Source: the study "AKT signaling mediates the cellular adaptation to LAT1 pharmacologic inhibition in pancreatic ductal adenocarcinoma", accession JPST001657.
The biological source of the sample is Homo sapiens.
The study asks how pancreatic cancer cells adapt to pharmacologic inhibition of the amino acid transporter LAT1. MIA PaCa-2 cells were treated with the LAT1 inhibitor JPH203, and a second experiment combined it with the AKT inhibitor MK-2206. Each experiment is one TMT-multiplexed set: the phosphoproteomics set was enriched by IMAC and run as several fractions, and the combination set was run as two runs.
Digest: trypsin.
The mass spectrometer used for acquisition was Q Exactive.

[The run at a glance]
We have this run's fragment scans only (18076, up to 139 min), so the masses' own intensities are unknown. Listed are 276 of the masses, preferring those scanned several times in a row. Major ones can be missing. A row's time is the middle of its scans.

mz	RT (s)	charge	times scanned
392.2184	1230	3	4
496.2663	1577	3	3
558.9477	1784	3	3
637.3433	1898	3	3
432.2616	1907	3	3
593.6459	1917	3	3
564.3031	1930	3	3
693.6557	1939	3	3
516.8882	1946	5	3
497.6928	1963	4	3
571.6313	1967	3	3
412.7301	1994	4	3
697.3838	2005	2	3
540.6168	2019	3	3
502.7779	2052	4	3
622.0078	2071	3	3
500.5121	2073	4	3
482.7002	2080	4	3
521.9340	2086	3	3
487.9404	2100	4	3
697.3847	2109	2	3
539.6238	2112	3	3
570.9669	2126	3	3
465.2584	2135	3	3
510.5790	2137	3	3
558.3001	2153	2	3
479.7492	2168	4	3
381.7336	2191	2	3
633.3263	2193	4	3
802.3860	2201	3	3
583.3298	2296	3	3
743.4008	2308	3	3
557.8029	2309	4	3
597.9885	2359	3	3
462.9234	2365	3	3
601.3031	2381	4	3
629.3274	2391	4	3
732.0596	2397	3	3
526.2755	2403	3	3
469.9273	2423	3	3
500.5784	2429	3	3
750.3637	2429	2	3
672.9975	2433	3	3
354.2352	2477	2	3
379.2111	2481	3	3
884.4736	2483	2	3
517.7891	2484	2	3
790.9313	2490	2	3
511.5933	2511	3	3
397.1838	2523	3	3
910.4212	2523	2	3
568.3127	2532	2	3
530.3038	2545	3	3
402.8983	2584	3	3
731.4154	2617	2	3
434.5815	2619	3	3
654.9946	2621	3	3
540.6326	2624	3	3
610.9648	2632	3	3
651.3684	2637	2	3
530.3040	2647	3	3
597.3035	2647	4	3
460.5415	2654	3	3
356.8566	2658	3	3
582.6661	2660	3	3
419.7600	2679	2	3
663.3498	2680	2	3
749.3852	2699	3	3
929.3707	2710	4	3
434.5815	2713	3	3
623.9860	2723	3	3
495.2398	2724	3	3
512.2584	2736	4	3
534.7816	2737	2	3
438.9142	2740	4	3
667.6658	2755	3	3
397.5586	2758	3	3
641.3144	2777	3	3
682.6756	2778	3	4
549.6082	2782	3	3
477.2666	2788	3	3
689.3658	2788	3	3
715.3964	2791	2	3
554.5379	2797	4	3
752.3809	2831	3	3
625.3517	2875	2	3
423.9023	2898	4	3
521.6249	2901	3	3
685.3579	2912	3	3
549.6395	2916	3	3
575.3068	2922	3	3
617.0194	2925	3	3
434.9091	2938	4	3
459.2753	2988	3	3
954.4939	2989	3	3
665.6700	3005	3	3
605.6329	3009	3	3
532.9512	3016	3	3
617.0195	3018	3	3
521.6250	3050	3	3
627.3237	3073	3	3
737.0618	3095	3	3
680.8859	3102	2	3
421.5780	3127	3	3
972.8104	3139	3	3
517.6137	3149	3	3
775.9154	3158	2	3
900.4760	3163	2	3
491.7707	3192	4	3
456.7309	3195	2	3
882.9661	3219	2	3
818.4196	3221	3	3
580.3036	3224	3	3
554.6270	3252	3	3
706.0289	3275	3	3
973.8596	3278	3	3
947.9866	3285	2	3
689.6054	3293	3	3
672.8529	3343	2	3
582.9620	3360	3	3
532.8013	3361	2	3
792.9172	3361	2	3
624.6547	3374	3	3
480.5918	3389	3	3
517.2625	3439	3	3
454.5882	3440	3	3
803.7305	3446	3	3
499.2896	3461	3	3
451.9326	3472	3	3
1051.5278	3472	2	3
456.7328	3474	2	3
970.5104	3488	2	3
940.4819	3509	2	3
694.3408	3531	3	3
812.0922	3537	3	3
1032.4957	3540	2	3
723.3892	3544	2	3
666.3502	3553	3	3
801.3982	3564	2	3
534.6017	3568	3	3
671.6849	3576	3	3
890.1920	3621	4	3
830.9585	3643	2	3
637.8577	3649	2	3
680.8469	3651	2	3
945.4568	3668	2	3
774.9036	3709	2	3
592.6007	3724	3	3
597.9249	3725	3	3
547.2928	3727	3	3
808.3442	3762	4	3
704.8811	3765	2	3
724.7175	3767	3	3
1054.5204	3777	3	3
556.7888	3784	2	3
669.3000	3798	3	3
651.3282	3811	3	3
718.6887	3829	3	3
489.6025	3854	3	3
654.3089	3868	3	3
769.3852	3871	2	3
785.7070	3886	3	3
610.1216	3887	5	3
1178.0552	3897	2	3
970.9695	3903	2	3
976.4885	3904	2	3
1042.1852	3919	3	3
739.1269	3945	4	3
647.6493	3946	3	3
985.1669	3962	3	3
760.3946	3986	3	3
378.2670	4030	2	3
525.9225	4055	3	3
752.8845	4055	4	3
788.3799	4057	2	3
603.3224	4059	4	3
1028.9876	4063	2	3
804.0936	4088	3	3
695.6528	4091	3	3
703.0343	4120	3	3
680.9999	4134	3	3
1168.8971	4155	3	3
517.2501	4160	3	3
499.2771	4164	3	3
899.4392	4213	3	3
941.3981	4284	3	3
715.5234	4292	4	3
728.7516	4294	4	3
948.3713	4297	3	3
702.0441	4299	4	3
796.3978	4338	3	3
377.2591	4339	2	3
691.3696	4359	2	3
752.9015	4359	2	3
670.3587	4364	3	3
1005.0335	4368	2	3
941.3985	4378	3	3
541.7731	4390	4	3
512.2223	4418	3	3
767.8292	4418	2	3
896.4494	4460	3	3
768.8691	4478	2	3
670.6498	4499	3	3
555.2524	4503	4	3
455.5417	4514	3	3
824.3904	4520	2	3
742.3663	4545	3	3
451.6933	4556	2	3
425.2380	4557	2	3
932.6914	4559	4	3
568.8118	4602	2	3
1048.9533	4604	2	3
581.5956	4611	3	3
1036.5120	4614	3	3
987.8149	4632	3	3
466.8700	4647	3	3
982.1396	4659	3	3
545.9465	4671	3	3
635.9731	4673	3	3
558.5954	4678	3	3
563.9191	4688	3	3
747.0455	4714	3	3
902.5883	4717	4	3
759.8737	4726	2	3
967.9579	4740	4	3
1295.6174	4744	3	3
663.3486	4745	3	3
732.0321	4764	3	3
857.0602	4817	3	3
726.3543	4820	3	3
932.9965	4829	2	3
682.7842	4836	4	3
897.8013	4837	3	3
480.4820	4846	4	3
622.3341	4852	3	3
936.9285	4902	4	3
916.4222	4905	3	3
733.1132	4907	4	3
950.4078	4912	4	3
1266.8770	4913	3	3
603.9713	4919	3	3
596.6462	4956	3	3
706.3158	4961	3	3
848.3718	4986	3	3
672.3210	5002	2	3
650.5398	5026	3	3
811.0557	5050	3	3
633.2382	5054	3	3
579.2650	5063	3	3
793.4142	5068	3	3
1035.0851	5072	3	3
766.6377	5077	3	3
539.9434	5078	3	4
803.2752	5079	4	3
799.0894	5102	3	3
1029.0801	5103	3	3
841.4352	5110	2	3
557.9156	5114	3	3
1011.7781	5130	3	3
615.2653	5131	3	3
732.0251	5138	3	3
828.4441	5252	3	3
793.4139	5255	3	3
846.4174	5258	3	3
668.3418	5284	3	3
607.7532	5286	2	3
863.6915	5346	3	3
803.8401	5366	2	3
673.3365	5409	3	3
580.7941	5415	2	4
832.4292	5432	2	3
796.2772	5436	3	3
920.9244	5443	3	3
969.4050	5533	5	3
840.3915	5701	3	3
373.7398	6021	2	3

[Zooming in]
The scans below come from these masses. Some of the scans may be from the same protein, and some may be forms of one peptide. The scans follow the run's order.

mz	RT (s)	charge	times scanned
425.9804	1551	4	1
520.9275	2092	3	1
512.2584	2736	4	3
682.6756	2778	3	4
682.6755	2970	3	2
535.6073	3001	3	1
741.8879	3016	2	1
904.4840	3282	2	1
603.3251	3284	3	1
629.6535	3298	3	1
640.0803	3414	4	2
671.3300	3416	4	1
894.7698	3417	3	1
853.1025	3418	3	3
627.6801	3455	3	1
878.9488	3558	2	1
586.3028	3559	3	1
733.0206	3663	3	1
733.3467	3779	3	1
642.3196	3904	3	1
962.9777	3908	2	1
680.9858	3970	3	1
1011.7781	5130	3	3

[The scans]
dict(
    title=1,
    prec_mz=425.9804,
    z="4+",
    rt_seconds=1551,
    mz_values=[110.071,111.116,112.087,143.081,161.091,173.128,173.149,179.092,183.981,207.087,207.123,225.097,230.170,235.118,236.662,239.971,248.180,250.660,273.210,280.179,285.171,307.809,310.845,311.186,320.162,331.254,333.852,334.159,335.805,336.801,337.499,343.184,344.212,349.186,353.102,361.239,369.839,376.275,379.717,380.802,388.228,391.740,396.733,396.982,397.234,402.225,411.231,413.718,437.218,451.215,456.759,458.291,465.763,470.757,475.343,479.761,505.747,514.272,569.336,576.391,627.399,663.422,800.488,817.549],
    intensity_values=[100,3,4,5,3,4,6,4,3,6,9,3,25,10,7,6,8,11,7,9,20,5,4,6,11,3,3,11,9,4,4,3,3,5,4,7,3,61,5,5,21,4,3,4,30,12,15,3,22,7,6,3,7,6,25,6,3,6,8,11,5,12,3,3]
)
Leading candidate: (tmt)-NRS(ph)PHHSTVK(tmt)
Certainty: 99%
Source protein: Smad nuclear-interacting protein 1 (SNIP1, Q8TAD8)
Fragment matches:
imm. H 110.071
imm. R-NH3 112.087
HS-H2O internal 207.087
PH-CO internal 207.123
HS internal 225.097
tag ion 230.170
PH internal 235.118
b2++ 250.660
b3-H3PO4++ 285.171
b3++ 334.159
b1+ 344.212
y1+ 376.275
y5-H2O++ 391.740
b5-H3PO4++ 402.225
b5++ 451.215
b6-H3PO4++ 470.757
y2+ 475.343
b7-H3PO4++ 514.272
b3-H3PO4+ 569.336
y3+ 576.391
y4+ 663.422

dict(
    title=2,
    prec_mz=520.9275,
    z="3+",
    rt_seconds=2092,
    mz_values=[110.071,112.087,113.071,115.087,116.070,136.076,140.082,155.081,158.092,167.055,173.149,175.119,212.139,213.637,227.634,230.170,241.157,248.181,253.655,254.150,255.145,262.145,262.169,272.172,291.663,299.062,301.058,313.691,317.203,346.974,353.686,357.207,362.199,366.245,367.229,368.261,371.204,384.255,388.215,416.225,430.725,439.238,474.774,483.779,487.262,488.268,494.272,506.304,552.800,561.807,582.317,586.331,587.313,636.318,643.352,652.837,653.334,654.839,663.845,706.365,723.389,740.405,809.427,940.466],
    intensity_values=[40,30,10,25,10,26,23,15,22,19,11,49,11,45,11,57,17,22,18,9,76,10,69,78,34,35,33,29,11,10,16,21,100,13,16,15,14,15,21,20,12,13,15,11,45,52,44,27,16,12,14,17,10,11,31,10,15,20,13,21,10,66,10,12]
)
Leading candidate: (tmt)-HRMS(ph)PGVAGSPR
Certainty: 99%
Source protein: Nuclear receptor coactivator 2 (NCOA2, Q15596)
Fragment matches:
imm. H 110.071
imm. R-NH3 112.087
PG internal 155.081
y1-NH3+ 158.092
y1+ 175.119
tag ion 230.170
b2-NH3++ 253.655
PGV internal 254.150
y2-NH3+ 255.145
b2++ 262.169
y2+ 272.172
b4-H3PO4++ 362.199
b1+ 367.229
y4+ 416.225
b6-H3PO4++ 439.238
y5+ 487.262
precursor-H3PO4+++ 488.268
b2-NH3+ 506.304
b9-H3PO4++ 552.800
y6+ 586.331
y7+ 643.352
b4-H3PO4+ 723.389
y8+ 740.405
y9-H3PO4+ 809.427
y10-H3PO4+ 940.466

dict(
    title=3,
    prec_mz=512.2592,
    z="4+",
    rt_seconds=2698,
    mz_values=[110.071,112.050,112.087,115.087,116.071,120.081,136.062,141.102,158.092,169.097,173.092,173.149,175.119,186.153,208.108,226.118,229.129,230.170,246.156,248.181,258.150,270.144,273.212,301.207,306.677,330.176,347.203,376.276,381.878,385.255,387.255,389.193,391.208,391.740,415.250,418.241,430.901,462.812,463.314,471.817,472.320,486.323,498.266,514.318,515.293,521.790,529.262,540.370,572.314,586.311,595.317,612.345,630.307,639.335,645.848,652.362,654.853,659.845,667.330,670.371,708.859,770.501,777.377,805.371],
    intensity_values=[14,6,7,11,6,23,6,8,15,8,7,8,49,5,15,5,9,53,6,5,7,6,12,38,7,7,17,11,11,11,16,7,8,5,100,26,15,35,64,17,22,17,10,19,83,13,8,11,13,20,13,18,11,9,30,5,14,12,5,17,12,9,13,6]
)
Leading candidate: (tmt)-ANVSS(ph)PHREFPPATAR
Certainty: 75%
Runners-up: (tmt)-ANVS(ph)SPHREFPPATAR (25%)
Positional isomers that this scan does not fully resolve.
Source protein: Proteasome inhibitor PI31 subunit (PSMF1, Q92530)
Fragment matches, assuming the first:
imm. H 110.071
imm. R-NH3 112.087
imm. F 120.081
PA-CO internal 141.102
y1-NH3+ 158.092
PA internal 169.097
AT internal 173.092
y1+ 175.119
y2-NH3+ 229.129
tag ion 230.170
y2+ 246.156
y5++ 258.150
PAT internal 270.144
a1+ 273.212
b1+ 301.207
y6++ 306.677
y3-NH3+ 330.176
y3+ 347.203
a2+ 387.255
b2+ 415.250
y4+ 418.241
a3+ 486.323
y5-NH3+ 498.266
b3+ 514.318
y5+ 515.293
y6-NH3+ 595.317
y6+ 612.345
PHREF internal 667.330
b5-H3PO4+ 670.371

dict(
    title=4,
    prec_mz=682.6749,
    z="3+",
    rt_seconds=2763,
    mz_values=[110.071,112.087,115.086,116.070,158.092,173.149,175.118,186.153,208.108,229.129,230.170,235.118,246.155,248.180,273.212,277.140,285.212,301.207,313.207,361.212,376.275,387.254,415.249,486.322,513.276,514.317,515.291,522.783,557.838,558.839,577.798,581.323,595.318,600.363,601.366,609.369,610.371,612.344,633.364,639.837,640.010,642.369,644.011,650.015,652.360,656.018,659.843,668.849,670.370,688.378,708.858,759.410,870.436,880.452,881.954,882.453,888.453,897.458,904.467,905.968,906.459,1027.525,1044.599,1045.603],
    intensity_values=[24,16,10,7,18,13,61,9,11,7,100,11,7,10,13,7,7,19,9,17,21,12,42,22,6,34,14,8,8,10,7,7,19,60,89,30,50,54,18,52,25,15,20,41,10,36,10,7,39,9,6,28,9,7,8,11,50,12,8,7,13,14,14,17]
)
Leading candidate: (tmt)-ANVSS(ph)PHREFPPATAR
Certainty: 75%
Runners-up: (tmt)-ANVS(ph)SPHREFPPATAR (25%)
Positional isomers that this scan does not fully resolve.
Source protein: Proteasome inhibitor PI31 subunit (PSMF1, Q92530)
Fragment matches, assuming the first:
imm. H 110.071
imm. R-NH3 112.087
y1-NH3+ 158.092
y1+ 175.118
y2-NH3+ 229.129
tag ion 230.170
PH internal 235.118
y2+ 246.155
a1+ 273.212
b1+ 301.207
a2+ 387.254
b2+ 415.249
a3+ 486.322
b3+ 514.317
y5+ 515.291
y9++ 522.783
y6-NH3+ 595.318
y6+ 612.344
y11++ 639.837
precursor-H3PO4+++ 650.015
b10-H3PO4++ 668.849
b5-H3PO4+ 670.370
y7+ 759.410
y8-H2O+ 870.436
y8+ 888.453
y9-NH3+ 1027.525

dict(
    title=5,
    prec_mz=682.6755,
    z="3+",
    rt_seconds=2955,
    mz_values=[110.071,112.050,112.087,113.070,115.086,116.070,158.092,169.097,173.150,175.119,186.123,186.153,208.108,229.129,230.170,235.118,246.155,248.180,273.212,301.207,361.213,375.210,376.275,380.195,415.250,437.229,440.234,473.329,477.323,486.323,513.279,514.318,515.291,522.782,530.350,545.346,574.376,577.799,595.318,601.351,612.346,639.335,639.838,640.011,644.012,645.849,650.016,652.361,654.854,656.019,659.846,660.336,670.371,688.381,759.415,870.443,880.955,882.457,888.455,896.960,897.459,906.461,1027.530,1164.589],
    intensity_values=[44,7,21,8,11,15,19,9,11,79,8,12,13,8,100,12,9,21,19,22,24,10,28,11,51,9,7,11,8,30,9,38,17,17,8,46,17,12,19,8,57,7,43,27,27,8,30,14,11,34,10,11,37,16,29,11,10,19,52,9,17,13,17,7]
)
Leading candidate: (tmt)-ANVSS(ph)PHREFPPATAR
Certainty: 98%
Source protein: Proteasome inhibitor PI31 subunit (PSMF1, Q92530)
Fragment matches:
imm. H 110.071
imm. R-NH3 112.087
y1-NH3+ 158.092
PA internal 169.097
y1+ 175.119
y2-NH3+ 229.129
tag ion 230.170
PH internal 235.118
y2+ 246.155
a1+ 273.212
b1+ 301.207
b2+ 415.250
a3+ 486.323
b3+ 514.318
y5+ 515.291
y9++ 522.782
y6-NH3+ 595.318
b4+ 601.351
y6+ 612.346
y11++ 639.838
precursor-H3PO4+++ 650.016
b5-H3PO4+ 670.371
y7+ 759.415
y8-H2O+ 870.443
y8+ 888.455
y9-NH3+ 1027.530
y10-NH3+ 1164.589

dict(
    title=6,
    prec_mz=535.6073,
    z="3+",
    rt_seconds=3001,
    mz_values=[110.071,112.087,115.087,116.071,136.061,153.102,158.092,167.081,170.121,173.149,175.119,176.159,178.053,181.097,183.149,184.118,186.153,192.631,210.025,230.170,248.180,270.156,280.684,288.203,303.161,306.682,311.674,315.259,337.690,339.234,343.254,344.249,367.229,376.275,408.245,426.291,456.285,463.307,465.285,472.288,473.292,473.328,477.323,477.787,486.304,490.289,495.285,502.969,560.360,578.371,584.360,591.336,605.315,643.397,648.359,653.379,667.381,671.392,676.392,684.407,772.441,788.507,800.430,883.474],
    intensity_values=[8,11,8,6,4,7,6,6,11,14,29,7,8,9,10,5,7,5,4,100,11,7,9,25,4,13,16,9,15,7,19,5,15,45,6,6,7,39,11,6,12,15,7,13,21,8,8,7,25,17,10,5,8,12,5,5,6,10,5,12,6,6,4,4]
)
Leading candidate: (tmt)-LM(ox)TGSET(ph)PSK(tmt)
Certainty: 90%
Runners-up: (tmt)-LM(ox)TGS(ph)ETPSK(tmt) (10%)
Positional isomers that this scan does not fully resolve.
Source protein: Zinc finger protein 318 (ZNF318, Q5VUA4)
Fragment matches, assuming the first:
tag ion 230.170
y3++ 280.684
a1+ 315.259
b1+ 343.254
y1+ 376.275
b2-CH4SO+ 426.291
y2+ 463.307
b2+ 490.289
y3+ 560.360
b4-CH4SO+ 584.360
b3+ 591.336
y4-H3PO4+ 643.397
b4+ 648.359
b5-CH4SO+ 671.392
y5-H3PO4+ 772.441
b6-CH4SO+ 800.430

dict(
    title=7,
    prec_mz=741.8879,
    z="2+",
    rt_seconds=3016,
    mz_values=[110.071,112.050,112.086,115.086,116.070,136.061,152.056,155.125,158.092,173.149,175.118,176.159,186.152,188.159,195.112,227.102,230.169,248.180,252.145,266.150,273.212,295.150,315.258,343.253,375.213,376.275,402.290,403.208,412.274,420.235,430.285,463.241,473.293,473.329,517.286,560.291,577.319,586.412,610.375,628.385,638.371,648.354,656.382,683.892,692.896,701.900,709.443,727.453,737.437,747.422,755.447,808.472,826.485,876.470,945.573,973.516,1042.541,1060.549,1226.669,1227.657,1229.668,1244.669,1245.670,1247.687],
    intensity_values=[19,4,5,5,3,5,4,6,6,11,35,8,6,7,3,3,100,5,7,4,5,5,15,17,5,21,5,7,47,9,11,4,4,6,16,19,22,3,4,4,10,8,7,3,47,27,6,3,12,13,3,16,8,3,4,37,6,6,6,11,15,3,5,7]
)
Leading candidate: (tmt)-LS(ph)PEVAPPAHR
Certainty: 99%
Source protein: Smad nuclear-interacting protein 1 (SNIP1, Q8TAD8)
Fragment matches:
imm. H 110.071
imm. R-NH3 112.086
y1-NH3+ 158.092
y1+ 175.118
PP internal 195.112
PE internal 227.102
tag ion 230.169
APP internal 266.150
y2-NH3+ 295.150
a1+ 315.258
b1+ 343.253
PPAH internal 403.208
b2-H3PO4+ 412.274
y4-NH3+ 463.241
y5-NH3+ 560.291
y5+ 577.319
b4-H3PO4+ 638.371
y6+ 648.354
precursor-H3PO4++ 692.896
b5-H3PO4+ 737.437
y7+ 747.422
b6-H3PO4+ 808.472
y8+ 876.470
y9+ 973.516
y10-H3PO4+ 1042.541

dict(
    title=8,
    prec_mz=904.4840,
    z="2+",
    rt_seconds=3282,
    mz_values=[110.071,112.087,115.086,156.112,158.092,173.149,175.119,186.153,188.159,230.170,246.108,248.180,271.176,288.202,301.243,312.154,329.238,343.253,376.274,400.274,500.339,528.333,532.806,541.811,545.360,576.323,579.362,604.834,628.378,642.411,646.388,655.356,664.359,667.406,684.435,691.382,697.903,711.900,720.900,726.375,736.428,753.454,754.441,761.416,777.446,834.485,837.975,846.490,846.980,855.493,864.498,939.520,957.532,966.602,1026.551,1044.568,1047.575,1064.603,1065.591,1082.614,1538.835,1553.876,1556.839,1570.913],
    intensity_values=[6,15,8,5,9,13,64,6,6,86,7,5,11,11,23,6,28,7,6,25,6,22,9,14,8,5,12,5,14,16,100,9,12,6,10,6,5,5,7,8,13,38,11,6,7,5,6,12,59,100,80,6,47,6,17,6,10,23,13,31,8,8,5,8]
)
Leading candidate: (tmt)-VAQRS(ph)PVDSGTILR
Certainty: 95%
Source protein: Centromere protein F (CENPF, P49454)
Fragment matches:
imm. R-NH3 112.087
y1-NH3+ 158.092
y1+ 175.119
tag ion 230.170
SGT internal 246.108
y2-NH3+ 271.176
y2+ 288.202
a1+ 301.243
PVD internal 312.154
b1+ 329.238
b2+ 400.274
a3+ 500.339
b3+ 528.333
b8-H3PO4++ 532.806
b9-H3PO4++ 576.323
b10-H3PO4++ 604.834
y6-H2O+ 628.378
y6+ 646.388
b11-H3PO4++ 655.356
b4-NH3+ 667.406
b4+ 684.435
y13-H3PO4++ 691.382
b12-H3PO4++ 711.900
b5-H3PO4+ 753.454
y7+ 761.416
precursor-H3PO4++ 855.493
y9-H2O+ 939.520
y9+ 957.532
y10-H3PO4+ 1026.551
b8-H3PO4+ 1064.603

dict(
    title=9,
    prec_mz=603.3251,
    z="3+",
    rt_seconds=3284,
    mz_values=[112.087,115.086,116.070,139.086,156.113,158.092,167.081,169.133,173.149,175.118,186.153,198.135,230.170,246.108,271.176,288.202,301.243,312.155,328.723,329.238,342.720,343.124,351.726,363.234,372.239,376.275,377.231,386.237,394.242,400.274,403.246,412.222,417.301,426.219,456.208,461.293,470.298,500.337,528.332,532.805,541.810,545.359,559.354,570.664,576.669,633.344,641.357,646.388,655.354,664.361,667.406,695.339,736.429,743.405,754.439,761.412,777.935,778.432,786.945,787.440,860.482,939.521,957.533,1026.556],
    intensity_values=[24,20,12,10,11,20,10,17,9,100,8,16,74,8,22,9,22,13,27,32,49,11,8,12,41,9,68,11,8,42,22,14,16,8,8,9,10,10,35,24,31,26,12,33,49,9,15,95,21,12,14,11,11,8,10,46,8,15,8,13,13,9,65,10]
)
The same neutral mass as scan 8, in a different charge state and at about the same time. Shared peaks include scan 8's b1+, b2+, b3+, y1+, y2+, y6+, y7+ and y9+.
Leading candidate: (tmt)-VAQRS(ph)PVDSGTILR
Certainty: 99%
Source protein: Centromere protein F (CENPF, P49454)
Fragment matches:
imm. R-NH3 112.087
y1-NH3+ 158.092
y1+ 175.118
tag ion 230.170
SGT internal 246.108
y2-NH3+ 271.176
y2+ 288.202
a1+ 301.243
PVD internal 312.155
b1+ 329.238
b4++ 342.720
b5-H3PO4++ 377.231
b2+ 400.274
b5++ 426.219
PVDSG internal 456.208
a3+ 500.337
b3+ 528.332
b8-H3PO4++ 532.805
y5+ 559.354
precursor-H3PO4+++ 570.664
y6+ 646.388
b11-H3PO4++ 655.354
b4-NH3+ 667.406
b11-H2O++ 695.339
y7-H2O+ 743.405
y7+ 761.412
y8+ 860.482
y9-H2O+ 939.521
y9+ 957.533
y10-H3PO4+ 1026.556

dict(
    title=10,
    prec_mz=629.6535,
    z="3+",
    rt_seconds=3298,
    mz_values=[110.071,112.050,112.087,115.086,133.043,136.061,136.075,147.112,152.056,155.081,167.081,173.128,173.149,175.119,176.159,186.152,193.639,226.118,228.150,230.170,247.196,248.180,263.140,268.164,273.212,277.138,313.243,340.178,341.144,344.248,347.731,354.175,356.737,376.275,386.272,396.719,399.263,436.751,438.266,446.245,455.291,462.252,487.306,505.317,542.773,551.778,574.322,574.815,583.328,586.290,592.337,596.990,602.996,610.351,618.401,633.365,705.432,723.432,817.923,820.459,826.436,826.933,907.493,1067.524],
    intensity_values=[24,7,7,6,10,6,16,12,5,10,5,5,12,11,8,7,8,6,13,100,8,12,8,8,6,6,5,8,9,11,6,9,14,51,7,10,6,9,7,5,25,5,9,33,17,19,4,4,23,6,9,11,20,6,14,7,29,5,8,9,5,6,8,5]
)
Leading candidate: (tmt)-RS(ph)PGLC(cam)SDSLEK(tmt)
Certainty: 99%
Source protein: Zinc finger protein 318 (ZNF318, Q5VUA4)
Fragment matches:
imm. R-NH3 112.087
imm. C(cam) 133.043
b1++ 193.639
b2-H3PO4++ 228.150
tag ion 230.170
PGL internal 268.164
b2++ 277.138
b4++ 354.175
y1+ 376.275
b1+ 386.272
b2-H3PO4+ 455.291
y2-H2O+ 487.306
y2+ 505.317
b8-H3PO4++ 542.773
b9-H3PO4++ 586.290
precursor-H3PO4+++ 596.990
y3+ 618.401
y4+ 705.432
y5+ 820.459
y6+ 907.493
y7+ 1067.524

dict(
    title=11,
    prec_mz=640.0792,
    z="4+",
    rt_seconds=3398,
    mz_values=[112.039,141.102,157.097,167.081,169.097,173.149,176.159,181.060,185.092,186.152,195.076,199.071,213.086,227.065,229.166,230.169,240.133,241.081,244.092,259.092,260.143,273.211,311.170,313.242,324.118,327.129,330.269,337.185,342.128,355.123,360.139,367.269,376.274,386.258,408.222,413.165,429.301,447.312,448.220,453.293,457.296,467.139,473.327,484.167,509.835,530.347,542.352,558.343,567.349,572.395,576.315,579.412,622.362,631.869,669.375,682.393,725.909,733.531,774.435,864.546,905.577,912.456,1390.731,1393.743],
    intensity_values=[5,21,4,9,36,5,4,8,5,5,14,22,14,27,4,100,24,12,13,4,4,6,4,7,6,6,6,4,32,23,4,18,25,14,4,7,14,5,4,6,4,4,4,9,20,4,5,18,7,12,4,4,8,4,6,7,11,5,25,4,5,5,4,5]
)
Leading candidate: (ac)-S(ph)DQEAK(tmt)PSTEDLGDK(tmt)K(tmt)
Certainty: 99%
Source protein: Small ubiquitin-related modifier 1 (SUMO1, P63165)
Fragment matches:
b2-H3PO4+ 227.065
tag ion 230.169
b3-H3PO4+ 355.123
y2++ 367.269
y1+ 376.274
y4++ 453.293
b4-H3PO4+ 484.167
y5++ 509.835
K(tmt)PS internal 542.352
y6-H2O++ 558.343
y6++ 567.349
y7++ 631.869
y8++ 682.393
y9++ 725.909
y2+ 733.531
y10++ 774.435
y4+ 905.577
b6-H3PO4+ 912.456

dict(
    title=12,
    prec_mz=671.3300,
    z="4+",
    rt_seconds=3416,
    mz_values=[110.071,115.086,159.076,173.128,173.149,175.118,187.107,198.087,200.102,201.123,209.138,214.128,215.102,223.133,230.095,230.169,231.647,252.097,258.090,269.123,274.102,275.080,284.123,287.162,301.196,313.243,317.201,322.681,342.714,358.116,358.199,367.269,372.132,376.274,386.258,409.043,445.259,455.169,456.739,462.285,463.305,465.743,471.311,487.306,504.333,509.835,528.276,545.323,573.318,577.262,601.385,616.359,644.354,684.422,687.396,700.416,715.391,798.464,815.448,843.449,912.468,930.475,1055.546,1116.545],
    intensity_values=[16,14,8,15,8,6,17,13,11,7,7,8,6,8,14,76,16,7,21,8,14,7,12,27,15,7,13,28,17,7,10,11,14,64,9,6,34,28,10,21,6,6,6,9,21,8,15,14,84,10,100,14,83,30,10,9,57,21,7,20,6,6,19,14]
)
Leading candidate: (tmt)-SQQAAQSADVSLNPC(cam)NT(ph)PQK(tmt)
Certainty: 99%
Source protein: Centromere protein F (CENPF, P49454)
Fragment matches:
SA internal 159.076
SL-CO internal 173.128
VS internal 187.107
QA internal 200.102
SL internal 201.123
DV internal 215.102
PC(cam)-CO internal 230.095
tag ion 230.169
PC(cam) internal 258.090
SAD internal 274.102
C(cam)N internal 275.080
y3++ 301.196
b1+ 317.201
y4-H3PO4++ 342.714
NPC(cam) internal 372.132
y1+ 376.274
b2+ 445.259
y2-NH3+ 487.306
y2+ 504.333
y7-H3PO4++ 528.276
a3+ 545.323
b3+ 573.318
y7++ 577.262
y3+ 601.385
a4+ 616.359
b4+ 644.354
y4-H3PO4+ 684.422
a5+ 687.396
b5+ 715.391
y5-H3PO4+ 798.464
b6+ 843.449
b7-H2O+ 912.468
b7+ 930.475
y7-H3PO4+ 1055.546
b9+ 1116.545

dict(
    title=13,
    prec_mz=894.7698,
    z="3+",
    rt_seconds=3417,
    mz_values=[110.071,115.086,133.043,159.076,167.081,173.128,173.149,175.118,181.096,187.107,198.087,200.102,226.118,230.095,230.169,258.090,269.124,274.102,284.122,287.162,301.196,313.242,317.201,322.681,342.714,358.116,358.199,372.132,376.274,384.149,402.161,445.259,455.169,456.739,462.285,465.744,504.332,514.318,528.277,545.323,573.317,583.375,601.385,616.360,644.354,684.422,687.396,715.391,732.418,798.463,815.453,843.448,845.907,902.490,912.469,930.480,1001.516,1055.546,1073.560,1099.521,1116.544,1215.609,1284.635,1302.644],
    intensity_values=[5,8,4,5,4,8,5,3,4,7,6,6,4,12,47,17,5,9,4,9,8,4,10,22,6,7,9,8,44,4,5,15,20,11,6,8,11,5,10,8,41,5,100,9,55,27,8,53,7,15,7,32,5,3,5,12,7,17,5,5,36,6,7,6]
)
Same neutral mass as scan 12, at another charge and at about the same time. The peaks in common include that scan's b5+, b6+, b7+, b9+, y1+, y2+, y3+ and y3++.
Leading candidate: (tmt)-SQQAAQSADVSLNPC(cam)NT(ph)PQK(tmt)
Certainty: 99%
Source protein: Centromere protein F (CENPF, P49454)
Fragment matches:
imm. C(cam) 133.043
SA internal 159.076
VS internal 187.107
QA internal 200.102
PQ internal 226.118
PC(cam)-CO internal 230.095
tag ion 230.169
PC(cam) internal 258.090
SAD internal 274.102
y3++ 301.196
b1+ 317.201
y4-H3PO4++ 342.714
NPC(cam) internal 372.132
y1+ 376.274
QSAD internal 402.161
b2+ 445.259
y2+ 504.332
y7-H3PO4++ 528.277
a3+ 545.323
b3+ 573.317
y3-H2O+ 583.375
y3+ 601.385
a4+ 616.360
b4+ 644.354
y4-H3PO4+ 684.422
a5+ 687.396
b5+ 715.391
y5-H3PO4+ 798.463
a6+ 815.453
b6+ 843.448
a7+ 902.490
b7-H2O+ 912.469
b7+ 930.480
b8+ 1001.516
y7-H3PO4+ 1055.546
b9-NH3+ 1099.521
b9+ 1116.544
b10+ 1215.609
b11-H2O+ 1284.635
b11+ 1302.644

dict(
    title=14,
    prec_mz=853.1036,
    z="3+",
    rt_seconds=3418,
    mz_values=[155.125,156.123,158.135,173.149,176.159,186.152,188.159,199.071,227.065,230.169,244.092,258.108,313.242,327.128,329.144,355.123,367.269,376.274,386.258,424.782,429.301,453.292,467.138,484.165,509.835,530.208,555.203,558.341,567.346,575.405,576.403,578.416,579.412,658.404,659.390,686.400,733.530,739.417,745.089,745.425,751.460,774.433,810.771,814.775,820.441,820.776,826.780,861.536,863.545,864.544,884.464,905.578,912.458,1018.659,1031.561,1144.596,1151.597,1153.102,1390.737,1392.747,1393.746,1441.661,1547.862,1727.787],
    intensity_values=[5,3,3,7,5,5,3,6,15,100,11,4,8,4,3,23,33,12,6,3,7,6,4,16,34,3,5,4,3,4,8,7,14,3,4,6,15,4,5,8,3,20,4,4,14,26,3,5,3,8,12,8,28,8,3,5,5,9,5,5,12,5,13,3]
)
Same neutral mass as scan 11, in a different charge state and at about the same time. Shared peaks include scan 11's y1+, y2+, y2++, y4+, y4++, y5++, y6++ and y10++.
Leading candidate: (ac)-S(ph)DQEAK(tmt)PSTEDLGDK(tmt)K(tmt)
Certainty: 99%
Source protein: Small ubiquitin-related modifier 1 (SUMO1, P63165)
Fragment matches:
b2-H3PO4+ 227.065
tag ion 230.169
DQ internal 244.092
QE internal 258.108
QEA internal 329.144
b3-H3PO4+ 355.123
y2++ 367.269
y1+ 376.274
y3++ 424.782
AK(tmt) internal 429.301
y4++ 453.292
b4-H3PO4+ 484.165
y5++ 509.835
PSTED internal 530.208
b5-H3PO4+ 555.203
y6-H2O++ 558.341
y6++ 567.346
QEAK(tmt) internal 686.400
y2+ 733.530
y14+++ 745.089
y14+++ M+1 745.425
y10++ 774.433
precursor-H3PO4+++ 820.441
precursor-H3PO4+++ M+1 820.776
y4+ 905.578
b6-H3PO4+ 912.458
y5+ 1018.659
b11-H3PO4+ 1441.661
y10+ 1547.862

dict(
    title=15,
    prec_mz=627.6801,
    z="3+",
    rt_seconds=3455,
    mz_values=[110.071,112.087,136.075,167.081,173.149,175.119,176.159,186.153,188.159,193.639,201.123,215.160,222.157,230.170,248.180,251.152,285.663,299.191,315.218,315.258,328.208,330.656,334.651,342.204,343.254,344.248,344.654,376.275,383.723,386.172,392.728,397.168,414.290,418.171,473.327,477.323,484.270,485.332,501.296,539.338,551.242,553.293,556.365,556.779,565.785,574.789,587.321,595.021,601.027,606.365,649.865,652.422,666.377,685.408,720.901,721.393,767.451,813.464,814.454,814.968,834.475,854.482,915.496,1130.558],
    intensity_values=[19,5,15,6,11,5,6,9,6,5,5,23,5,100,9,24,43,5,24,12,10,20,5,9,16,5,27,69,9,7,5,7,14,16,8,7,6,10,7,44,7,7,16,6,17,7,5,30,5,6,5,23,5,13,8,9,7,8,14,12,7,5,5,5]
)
Leading candidate: (tmt)-LAAAEETAVS(ph)PRK(tmt)
Certainty: 95%
Source protein: Protein PAXX (PAXX, Q9BUH6)
Fragment matches:
imm. R-NH3 112.087
tag ion 230.170
y3++ 315.218
a1+ 315.258
b1+ 343.254
y1+ 376.275
b2+ 414.290
b3+ 485.332
b4+ 556.365
precursor-H3PO4+++ 595.021
y10-H3PO4++ 649.865
b5+ 685.408
y12-H3PO4++ 720.901
b6+ 814.454
b7+ 915.496

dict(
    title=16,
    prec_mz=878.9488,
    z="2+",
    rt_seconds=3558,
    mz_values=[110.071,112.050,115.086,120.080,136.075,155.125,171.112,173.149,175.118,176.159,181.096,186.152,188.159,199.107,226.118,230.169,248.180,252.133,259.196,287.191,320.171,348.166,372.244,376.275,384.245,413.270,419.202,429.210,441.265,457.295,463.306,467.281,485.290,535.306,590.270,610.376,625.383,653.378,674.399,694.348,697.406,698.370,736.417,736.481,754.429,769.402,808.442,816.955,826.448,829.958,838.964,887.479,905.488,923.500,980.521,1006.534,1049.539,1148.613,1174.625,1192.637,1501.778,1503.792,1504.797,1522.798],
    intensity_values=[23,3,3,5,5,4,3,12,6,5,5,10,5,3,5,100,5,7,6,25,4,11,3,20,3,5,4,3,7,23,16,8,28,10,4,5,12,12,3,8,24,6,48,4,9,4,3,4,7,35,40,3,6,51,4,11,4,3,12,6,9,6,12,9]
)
Leading candidate: (tmt)-GPTPAT(ph)PESFSK(tmt)
Certainty: 99%
Source protein: Centromere protein F (CENPF, P49454)
Fragment matches:
imm. F 120.080
PT-CO internal 171.112
PT-H2O internal 181.096
PT internal 199.107
tag ion 230.169
a1+ 259.196
b1+ 287.191
y1+ 376.275
b2+ 384.245
a3+ 457.295
y2+ 463.306
b3-H2O+ 467.281
b3+ 485.290
y3+ 610.376
a5+ 625.383
b5+ 653.378
y4+ 697.406
b6-H3PO4+ 736.417
y5-H2O+ 808.442
y5+ 826.448
precursor-H3PO4++ 829.958
y6-H2O+ 905.488
y6+ 923.500
y7-H3PO4+ 1006.534
b9-H3PO4+ 1049.539
y9-H3PO4+ 1174.625

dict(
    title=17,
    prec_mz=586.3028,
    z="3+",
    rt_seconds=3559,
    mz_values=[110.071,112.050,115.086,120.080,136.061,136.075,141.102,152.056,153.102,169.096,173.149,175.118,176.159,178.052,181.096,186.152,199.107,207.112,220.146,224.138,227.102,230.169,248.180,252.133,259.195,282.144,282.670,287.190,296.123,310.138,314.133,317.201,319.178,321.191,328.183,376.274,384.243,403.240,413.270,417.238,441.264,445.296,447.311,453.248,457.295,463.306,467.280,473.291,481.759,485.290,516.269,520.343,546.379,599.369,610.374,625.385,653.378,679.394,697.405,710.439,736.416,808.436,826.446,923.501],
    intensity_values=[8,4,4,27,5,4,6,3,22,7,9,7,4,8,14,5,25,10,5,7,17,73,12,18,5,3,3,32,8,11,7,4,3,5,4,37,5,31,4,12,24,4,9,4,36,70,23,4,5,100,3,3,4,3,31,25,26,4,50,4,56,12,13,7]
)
The same neutral mass as scan 16, in a different charge state and at about the same time. The peaks in common include that scan's b3+, b5+, y1+, y2+, y3+, y4+, y5+ and y6+.
Leading candidate: (tmt)-GPTPAT(ph)PESFSK(tmt)
Certainty: 99%
Source protein: Centromere protein F (CENPF, P49454)
Fragment matches:
imm. F 120.080
PA-CO internal 141.102
PA internal 169.096
PT-H2O internal 181.096
PT internal 199.107
PE internal 227.102
tag ion 230.169
a1+ 259.195
b1+ 287.190
PES-H2O internal 296.123
PES internal 314.133
y1+ 376.274
b2+ 384.243
y2-H2O+ 445.296
y6-H2O++ 453.248
a3+ 457.295
y2+ 463.306
b3-H2O+ 467.280
b3+ 485.290
y3+ 610.374
a5+ 625.385
b5+ 653.378
y4-H2O+ 679.394
y4+ 697.405
b6-H3PO4+ 736.416
y5-H2O+ 808.436
y5+ 826.446
y6+ 923.501

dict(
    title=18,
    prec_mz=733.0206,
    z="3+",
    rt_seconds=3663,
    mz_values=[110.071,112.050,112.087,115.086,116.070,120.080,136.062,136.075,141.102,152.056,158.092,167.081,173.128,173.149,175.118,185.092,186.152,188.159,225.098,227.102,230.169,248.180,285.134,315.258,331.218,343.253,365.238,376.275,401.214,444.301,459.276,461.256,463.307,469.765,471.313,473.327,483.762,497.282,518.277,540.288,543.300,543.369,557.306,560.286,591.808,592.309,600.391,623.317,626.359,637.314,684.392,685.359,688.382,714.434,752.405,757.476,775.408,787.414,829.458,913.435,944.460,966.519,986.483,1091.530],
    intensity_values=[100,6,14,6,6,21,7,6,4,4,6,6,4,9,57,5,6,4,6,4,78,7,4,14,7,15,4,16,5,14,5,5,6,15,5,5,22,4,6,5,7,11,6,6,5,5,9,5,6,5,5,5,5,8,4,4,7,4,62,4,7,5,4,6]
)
Leading candidate: (tmt)-ITVGNDHFC(cam)VST(ph)PERR
Certainty: 70%
Runners-up: (tmt)-ITVGNDHFC(cam)VS(ph)TPERR (30%)
Positional isomers that this scan does not fully resolve.
Source protein: Zinc finger protein 318 (ZNF318, Q5VUA4)
Fragment matches, assuming the first:
imm. H 110.071
imm. R-NH3 112.087
imm. F 120.080
y1-NH3+ 158.092
y1+ 175.118
PE internal 227.102
tag ion 230.169
HF internal 285.134
a1+ 315.258
y2+ 331.218
b1+ 343.253
b2+ 444.301
b7++ 483.762
y4-NH3+ 540.288
b3+ 543.369
b4+ 600.391
b9++ 637.314
b5+ 714.434
b6+ 829.458
b7+ 966.519
y8-H3PO4+ 986.483

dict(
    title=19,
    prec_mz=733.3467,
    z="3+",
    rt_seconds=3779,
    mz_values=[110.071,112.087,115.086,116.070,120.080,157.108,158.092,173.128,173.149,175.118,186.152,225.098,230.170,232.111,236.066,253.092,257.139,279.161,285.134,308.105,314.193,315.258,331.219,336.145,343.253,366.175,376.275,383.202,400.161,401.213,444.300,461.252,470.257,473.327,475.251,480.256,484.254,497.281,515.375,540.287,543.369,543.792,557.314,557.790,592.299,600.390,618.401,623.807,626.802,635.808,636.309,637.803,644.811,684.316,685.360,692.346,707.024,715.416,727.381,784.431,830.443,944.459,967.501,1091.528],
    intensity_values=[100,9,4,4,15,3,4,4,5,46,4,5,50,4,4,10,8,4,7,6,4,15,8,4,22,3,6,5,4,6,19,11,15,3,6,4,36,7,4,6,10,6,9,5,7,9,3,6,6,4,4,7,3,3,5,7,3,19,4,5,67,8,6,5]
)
Leading candidate: (tmt)-ITVGN(deam)DHFC(cam)VS(ph)TPERR
Certainty: 90%
Source protein: Zinc finger protein 318 (ZNF318, Q5VUA4)
Fragment matches:
imm. H 110.071
imm. R-NH3 112.087
imm. F 120.080
y1-H2O+ 157.108
y1-NH3+ 158.092
y1+ 175.118
DH-CO internal 225.098
tag ion 230.170
DH internal 253.092
HF-CO internal 257.139
y4++ 279.161
HF internal 285.134
FC(cam) internal 308.105
y2-NH3+ 314.193
a1+ 315.258
y2+ 331.219
b1+ 343.253
PER internal 383.202
DHF internal 400.161
b2+ 444.300
b7-H2O++ 475.251
b7++ 484.254
a3+ 515.375
y4-NH3+ 540.287
b3+ 543.369
y4+ 557.314
b8++ 557.790
b4+ 600.390
y10-H3PO4++ 635.808
y10-H3PO4++ M+1 636.309
b9++ 637.803
b5+ 715.416
y6-H3PO4+ 727.381
b6+ 830.443
b7+ 967.501

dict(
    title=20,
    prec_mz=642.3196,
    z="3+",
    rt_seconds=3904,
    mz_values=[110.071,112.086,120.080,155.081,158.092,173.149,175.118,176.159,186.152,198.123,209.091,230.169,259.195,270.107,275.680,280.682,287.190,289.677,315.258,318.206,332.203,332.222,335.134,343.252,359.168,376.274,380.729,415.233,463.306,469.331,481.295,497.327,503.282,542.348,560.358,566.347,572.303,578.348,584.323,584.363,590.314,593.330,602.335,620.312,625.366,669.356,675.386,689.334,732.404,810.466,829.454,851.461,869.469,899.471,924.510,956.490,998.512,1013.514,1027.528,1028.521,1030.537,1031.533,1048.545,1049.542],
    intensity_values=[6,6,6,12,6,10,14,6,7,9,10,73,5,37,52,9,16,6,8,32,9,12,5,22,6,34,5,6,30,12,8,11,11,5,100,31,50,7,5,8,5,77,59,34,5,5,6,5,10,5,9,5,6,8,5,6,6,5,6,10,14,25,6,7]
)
Leading candidate: (tmt)-LC(cam)S(ph)PLSEPGDPSK(tmt)
Certainty: 65%
Runners-up: (tmt)-LC(cam)SPLS(ph)EPGDPSK(tmt) (35%)
Positional isomers that this scan does not fully resolve.
Source protein: Zinc finger protein 318 (ZNF318, Q5VUA4)
Fragment matches, assuming the first:
tag ion 230.169
PGD internal 270.107
y3++ 280.682
a1+ 315.258
b1+ 343.252
y1+ 376.274
y6++ 415.233
y2+ 463.306
b2+ 503.282
y3-H2O+ 542.348
y3+ 560.358
b3-H3PO4+ 572.303
b4-H3PO4+ 669.356
y4+ 675.386
y5+ 732.404
y6+ 829.454
b6-H3PO4+ 869.469
b7-H3PO4+ 998.512
y8-H2O+ 1027.528

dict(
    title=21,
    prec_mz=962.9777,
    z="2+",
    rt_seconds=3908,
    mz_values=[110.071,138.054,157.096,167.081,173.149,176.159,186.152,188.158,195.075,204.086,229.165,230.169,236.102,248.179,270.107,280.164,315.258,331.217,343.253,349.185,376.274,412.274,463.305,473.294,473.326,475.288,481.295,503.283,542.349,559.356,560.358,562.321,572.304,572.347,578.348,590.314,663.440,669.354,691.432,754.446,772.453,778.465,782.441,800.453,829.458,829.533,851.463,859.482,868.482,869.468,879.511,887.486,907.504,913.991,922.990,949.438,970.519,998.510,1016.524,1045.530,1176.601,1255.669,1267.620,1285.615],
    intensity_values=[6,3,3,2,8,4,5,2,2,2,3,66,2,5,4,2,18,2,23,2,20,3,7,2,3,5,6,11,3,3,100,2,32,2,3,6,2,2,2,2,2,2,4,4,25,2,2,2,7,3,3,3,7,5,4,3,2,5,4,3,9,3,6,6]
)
Leading candidate: (tmt)-LC(cam)S(ph)PLSEPGDPSK(tmt)
Certainty: 99%
Source protein: Zinc finger protein 318 (ZNF318, Q5VUA4)
Fragment matches:
tag ion 230.169
PGD internal 270.107
a1+ 315.258
b1+ 343.253
y1+ 376.274
y2+ 463.305
a2+ 475.288
b2+ 503.283
y3-H2O+ 542.349
y3+ 560.358
b3-H3PO4+ 572.304
b4-H3PO4+ 669.354
b5-H3PO4+ 782.441
y6+ 829.458
b6-H3PO4+ 869.468
precursor-H3PO4++ 913.991
b6-H2O+ 949.438
b7-H3PO4+ 998.510
y8+ 1045.530
y10+ 1255.669
b10-H3PO4+ 1267.620

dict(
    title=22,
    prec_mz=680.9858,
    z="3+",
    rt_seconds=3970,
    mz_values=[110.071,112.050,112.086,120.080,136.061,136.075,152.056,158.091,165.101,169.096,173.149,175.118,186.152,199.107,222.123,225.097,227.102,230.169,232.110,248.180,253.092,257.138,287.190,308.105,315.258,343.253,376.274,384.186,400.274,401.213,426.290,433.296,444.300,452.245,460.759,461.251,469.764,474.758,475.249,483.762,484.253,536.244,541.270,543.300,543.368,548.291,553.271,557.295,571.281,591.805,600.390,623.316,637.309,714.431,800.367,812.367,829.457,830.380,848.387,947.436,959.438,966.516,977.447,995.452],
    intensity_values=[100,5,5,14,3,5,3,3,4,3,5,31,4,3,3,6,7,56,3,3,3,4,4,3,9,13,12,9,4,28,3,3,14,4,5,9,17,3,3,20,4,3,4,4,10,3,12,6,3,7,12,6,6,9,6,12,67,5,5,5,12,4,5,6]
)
Compared with scan 19, the neutral mass is about 157.08 Da lighter. Recurring here: scan 19's b1+, b2+, b3+, b4+ and y1+.
Leading candidate: (tmt)-ITVGNDHFC(cam)VST(ph)PER
Certainty: 95%
Runners-up: (tmt)-ITVGNDHFC(cam)VS(ph)TPER (5%)
Positional isomers that this scan does not fully resolve.
Source protein: Zinc finger protein 318 (ZNF318, Q5VUA4)
Fragment matches, assuming the first:
imm. H 110.071
imm. R-NH3 112.086
imm. F 120.080
y1-NH3+ 158.091
y1+ 175.118
PE-CO internal 199.107
DH-CO internal 225.097
PE internal 227.102
tag ion 230.169
DH internal 253.092
FC(cam) internal 308.105
a1+ 315.258
b1+ 343.253
y3-NH3+ 384.186
y3+ 401.213
b2-H2O+ 426.290
b2+ 444.300
b7-H2O++ 474.758
b7-NH3++ 475.249
b7++ 483.762
y4-H3PO4+ 484.253
b3+ 543.368
b8-H2O++ 548.291
b8++ 557.295
y5-H3PO4+ 571.281
b4+ 600.390
b9++ 637.309
b5+ 714.431
b6+ 829.457
y7-H3PO4+ 830.380
b7+ 966.516
y8-H3PO4+ 977.447

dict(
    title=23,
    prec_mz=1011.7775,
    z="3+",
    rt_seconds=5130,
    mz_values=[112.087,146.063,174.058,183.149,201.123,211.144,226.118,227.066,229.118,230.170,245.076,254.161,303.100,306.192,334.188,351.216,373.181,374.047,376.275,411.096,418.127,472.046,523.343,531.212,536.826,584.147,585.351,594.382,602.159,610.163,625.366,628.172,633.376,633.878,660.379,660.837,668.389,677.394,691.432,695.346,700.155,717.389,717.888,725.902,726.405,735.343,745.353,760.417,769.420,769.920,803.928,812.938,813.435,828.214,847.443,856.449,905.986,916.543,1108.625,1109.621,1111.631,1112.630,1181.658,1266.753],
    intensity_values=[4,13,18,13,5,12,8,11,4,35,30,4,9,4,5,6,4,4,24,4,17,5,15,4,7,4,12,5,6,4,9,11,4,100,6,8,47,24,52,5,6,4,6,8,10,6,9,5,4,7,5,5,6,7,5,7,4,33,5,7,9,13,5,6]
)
Leading candidate: unassigned

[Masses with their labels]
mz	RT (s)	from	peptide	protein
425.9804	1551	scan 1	(tmt)-NRS(ph)PHHSTVK(tmt)	SNIP1
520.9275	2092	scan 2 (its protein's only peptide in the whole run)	(tmt)-HRMS(ph)PGVAGSPR	NCOA2 (rests on one peptide)
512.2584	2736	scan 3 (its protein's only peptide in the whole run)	(tmt)-ANVSS(ph)PHREFPPATAR (site uncertain)	PSMF1 (rests on one peptide)
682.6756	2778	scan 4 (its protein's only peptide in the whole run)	(tmt)-ANVSS(ph)PHREFPPATAR (site uncertain)	PSMF1 (rests on one peptide)
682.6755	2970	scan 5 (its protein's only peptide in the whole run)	(tmt)-ANVSS(ph)PHREFPPATAR	PSMF1 (rests on one peptide)
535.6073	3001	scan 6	(tmt)-LM(ox)TGSET(ph)PSK(tmt) (site uncertain)	ZNF318
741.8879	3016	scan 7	(tmt)-LS(ph)PEVAPPAHR	SNIP1
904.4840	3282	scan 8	(tmt)-VAQRS(ph)PVDSGTILR	CENPF
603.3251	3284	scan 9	(tmt)-VAQRS(ph)PVDSGTILR	CENPF
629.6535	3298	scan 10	(tmt)-RS(ph)PGLC(cam)SDSLEK(tmt)	ZNF318
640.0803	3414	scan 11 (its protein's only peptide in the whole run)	(ac)-S(ph)DQEAK(tmt)PSTEDLGDK(tmt)K(tmt)	SUMO1 (rests on one peptide)
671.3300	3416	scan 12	(tmt)-SQQAAQSADVSLNPC(cam)NT(ph)PQK(tmt)	CENPF
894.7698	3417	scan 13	(tmt)-SQQAAQSADVSLNPC(cam)NT(ph)PQK(tmt)	CENPF
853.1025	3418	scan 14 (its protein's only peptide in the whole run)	(ac)-S(ph)DQEAK(tmt)PSTEDLGDK(tmt)K(tmt)	SUMO1 (rests on one peptide)
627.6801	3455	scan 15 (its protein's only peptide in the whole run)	(tmt)-LAAAEETAVS(ph)PRK(tmt)	PAXX (rests on one peptide)
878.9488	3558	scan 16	(tmt)-GPTPAT(ph)PESFSK(tmt)	CENPF
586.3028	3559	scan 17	(tmt)-GPTPAT(ph)PESFSK(tmt)	CENPF
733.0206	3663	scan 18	(tmt)-ITVGNDHFC(cam)VST(ph)PERR (site uncertain)	ZNF318
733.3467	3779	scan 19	(tmt)-ITVGN(deam)DHFC(cam)VS(ph)TPERR	ZNF318
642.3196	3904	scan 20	(tmt)-LC(cam)S(ph)PLSEPGDPSK(tmt) (site uncertain)	ZNF318
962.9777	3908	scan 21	(tmt)-LC(cam)S(ph)PLSEPGDPSK(tmt)	ZNF318
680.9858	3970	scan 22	(tmt)-ITVGNDHFC(cam)VST(ph)PER (site uncertain)	ZNF318
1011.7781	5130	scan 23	unknown	-

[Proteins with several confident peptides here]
- Scans 1 and 7: 2 peptides of Smad nuclear-interacting protein 1 (SNIP1, Q8TAD8). These scans cover residues 34-44 and 97-106 of its 396 residues.
- Scans 6, 10, 18, 19, 20, 21 and 22: 5 peptides of Zinc finger protein 318 (ZNF318, Q5VUA4). These scans cover residues 135-146, 150-165, 1841-1850 and 2187-2199 of its 2279 residues.
- Scans 8, 9, 12, 13, 16 and 17: 3 peptides of Centromere protein F (CENPF, P49454). These scans cover residues 128-147, 2944-2955 and 3050-3063 of its 3114 residues.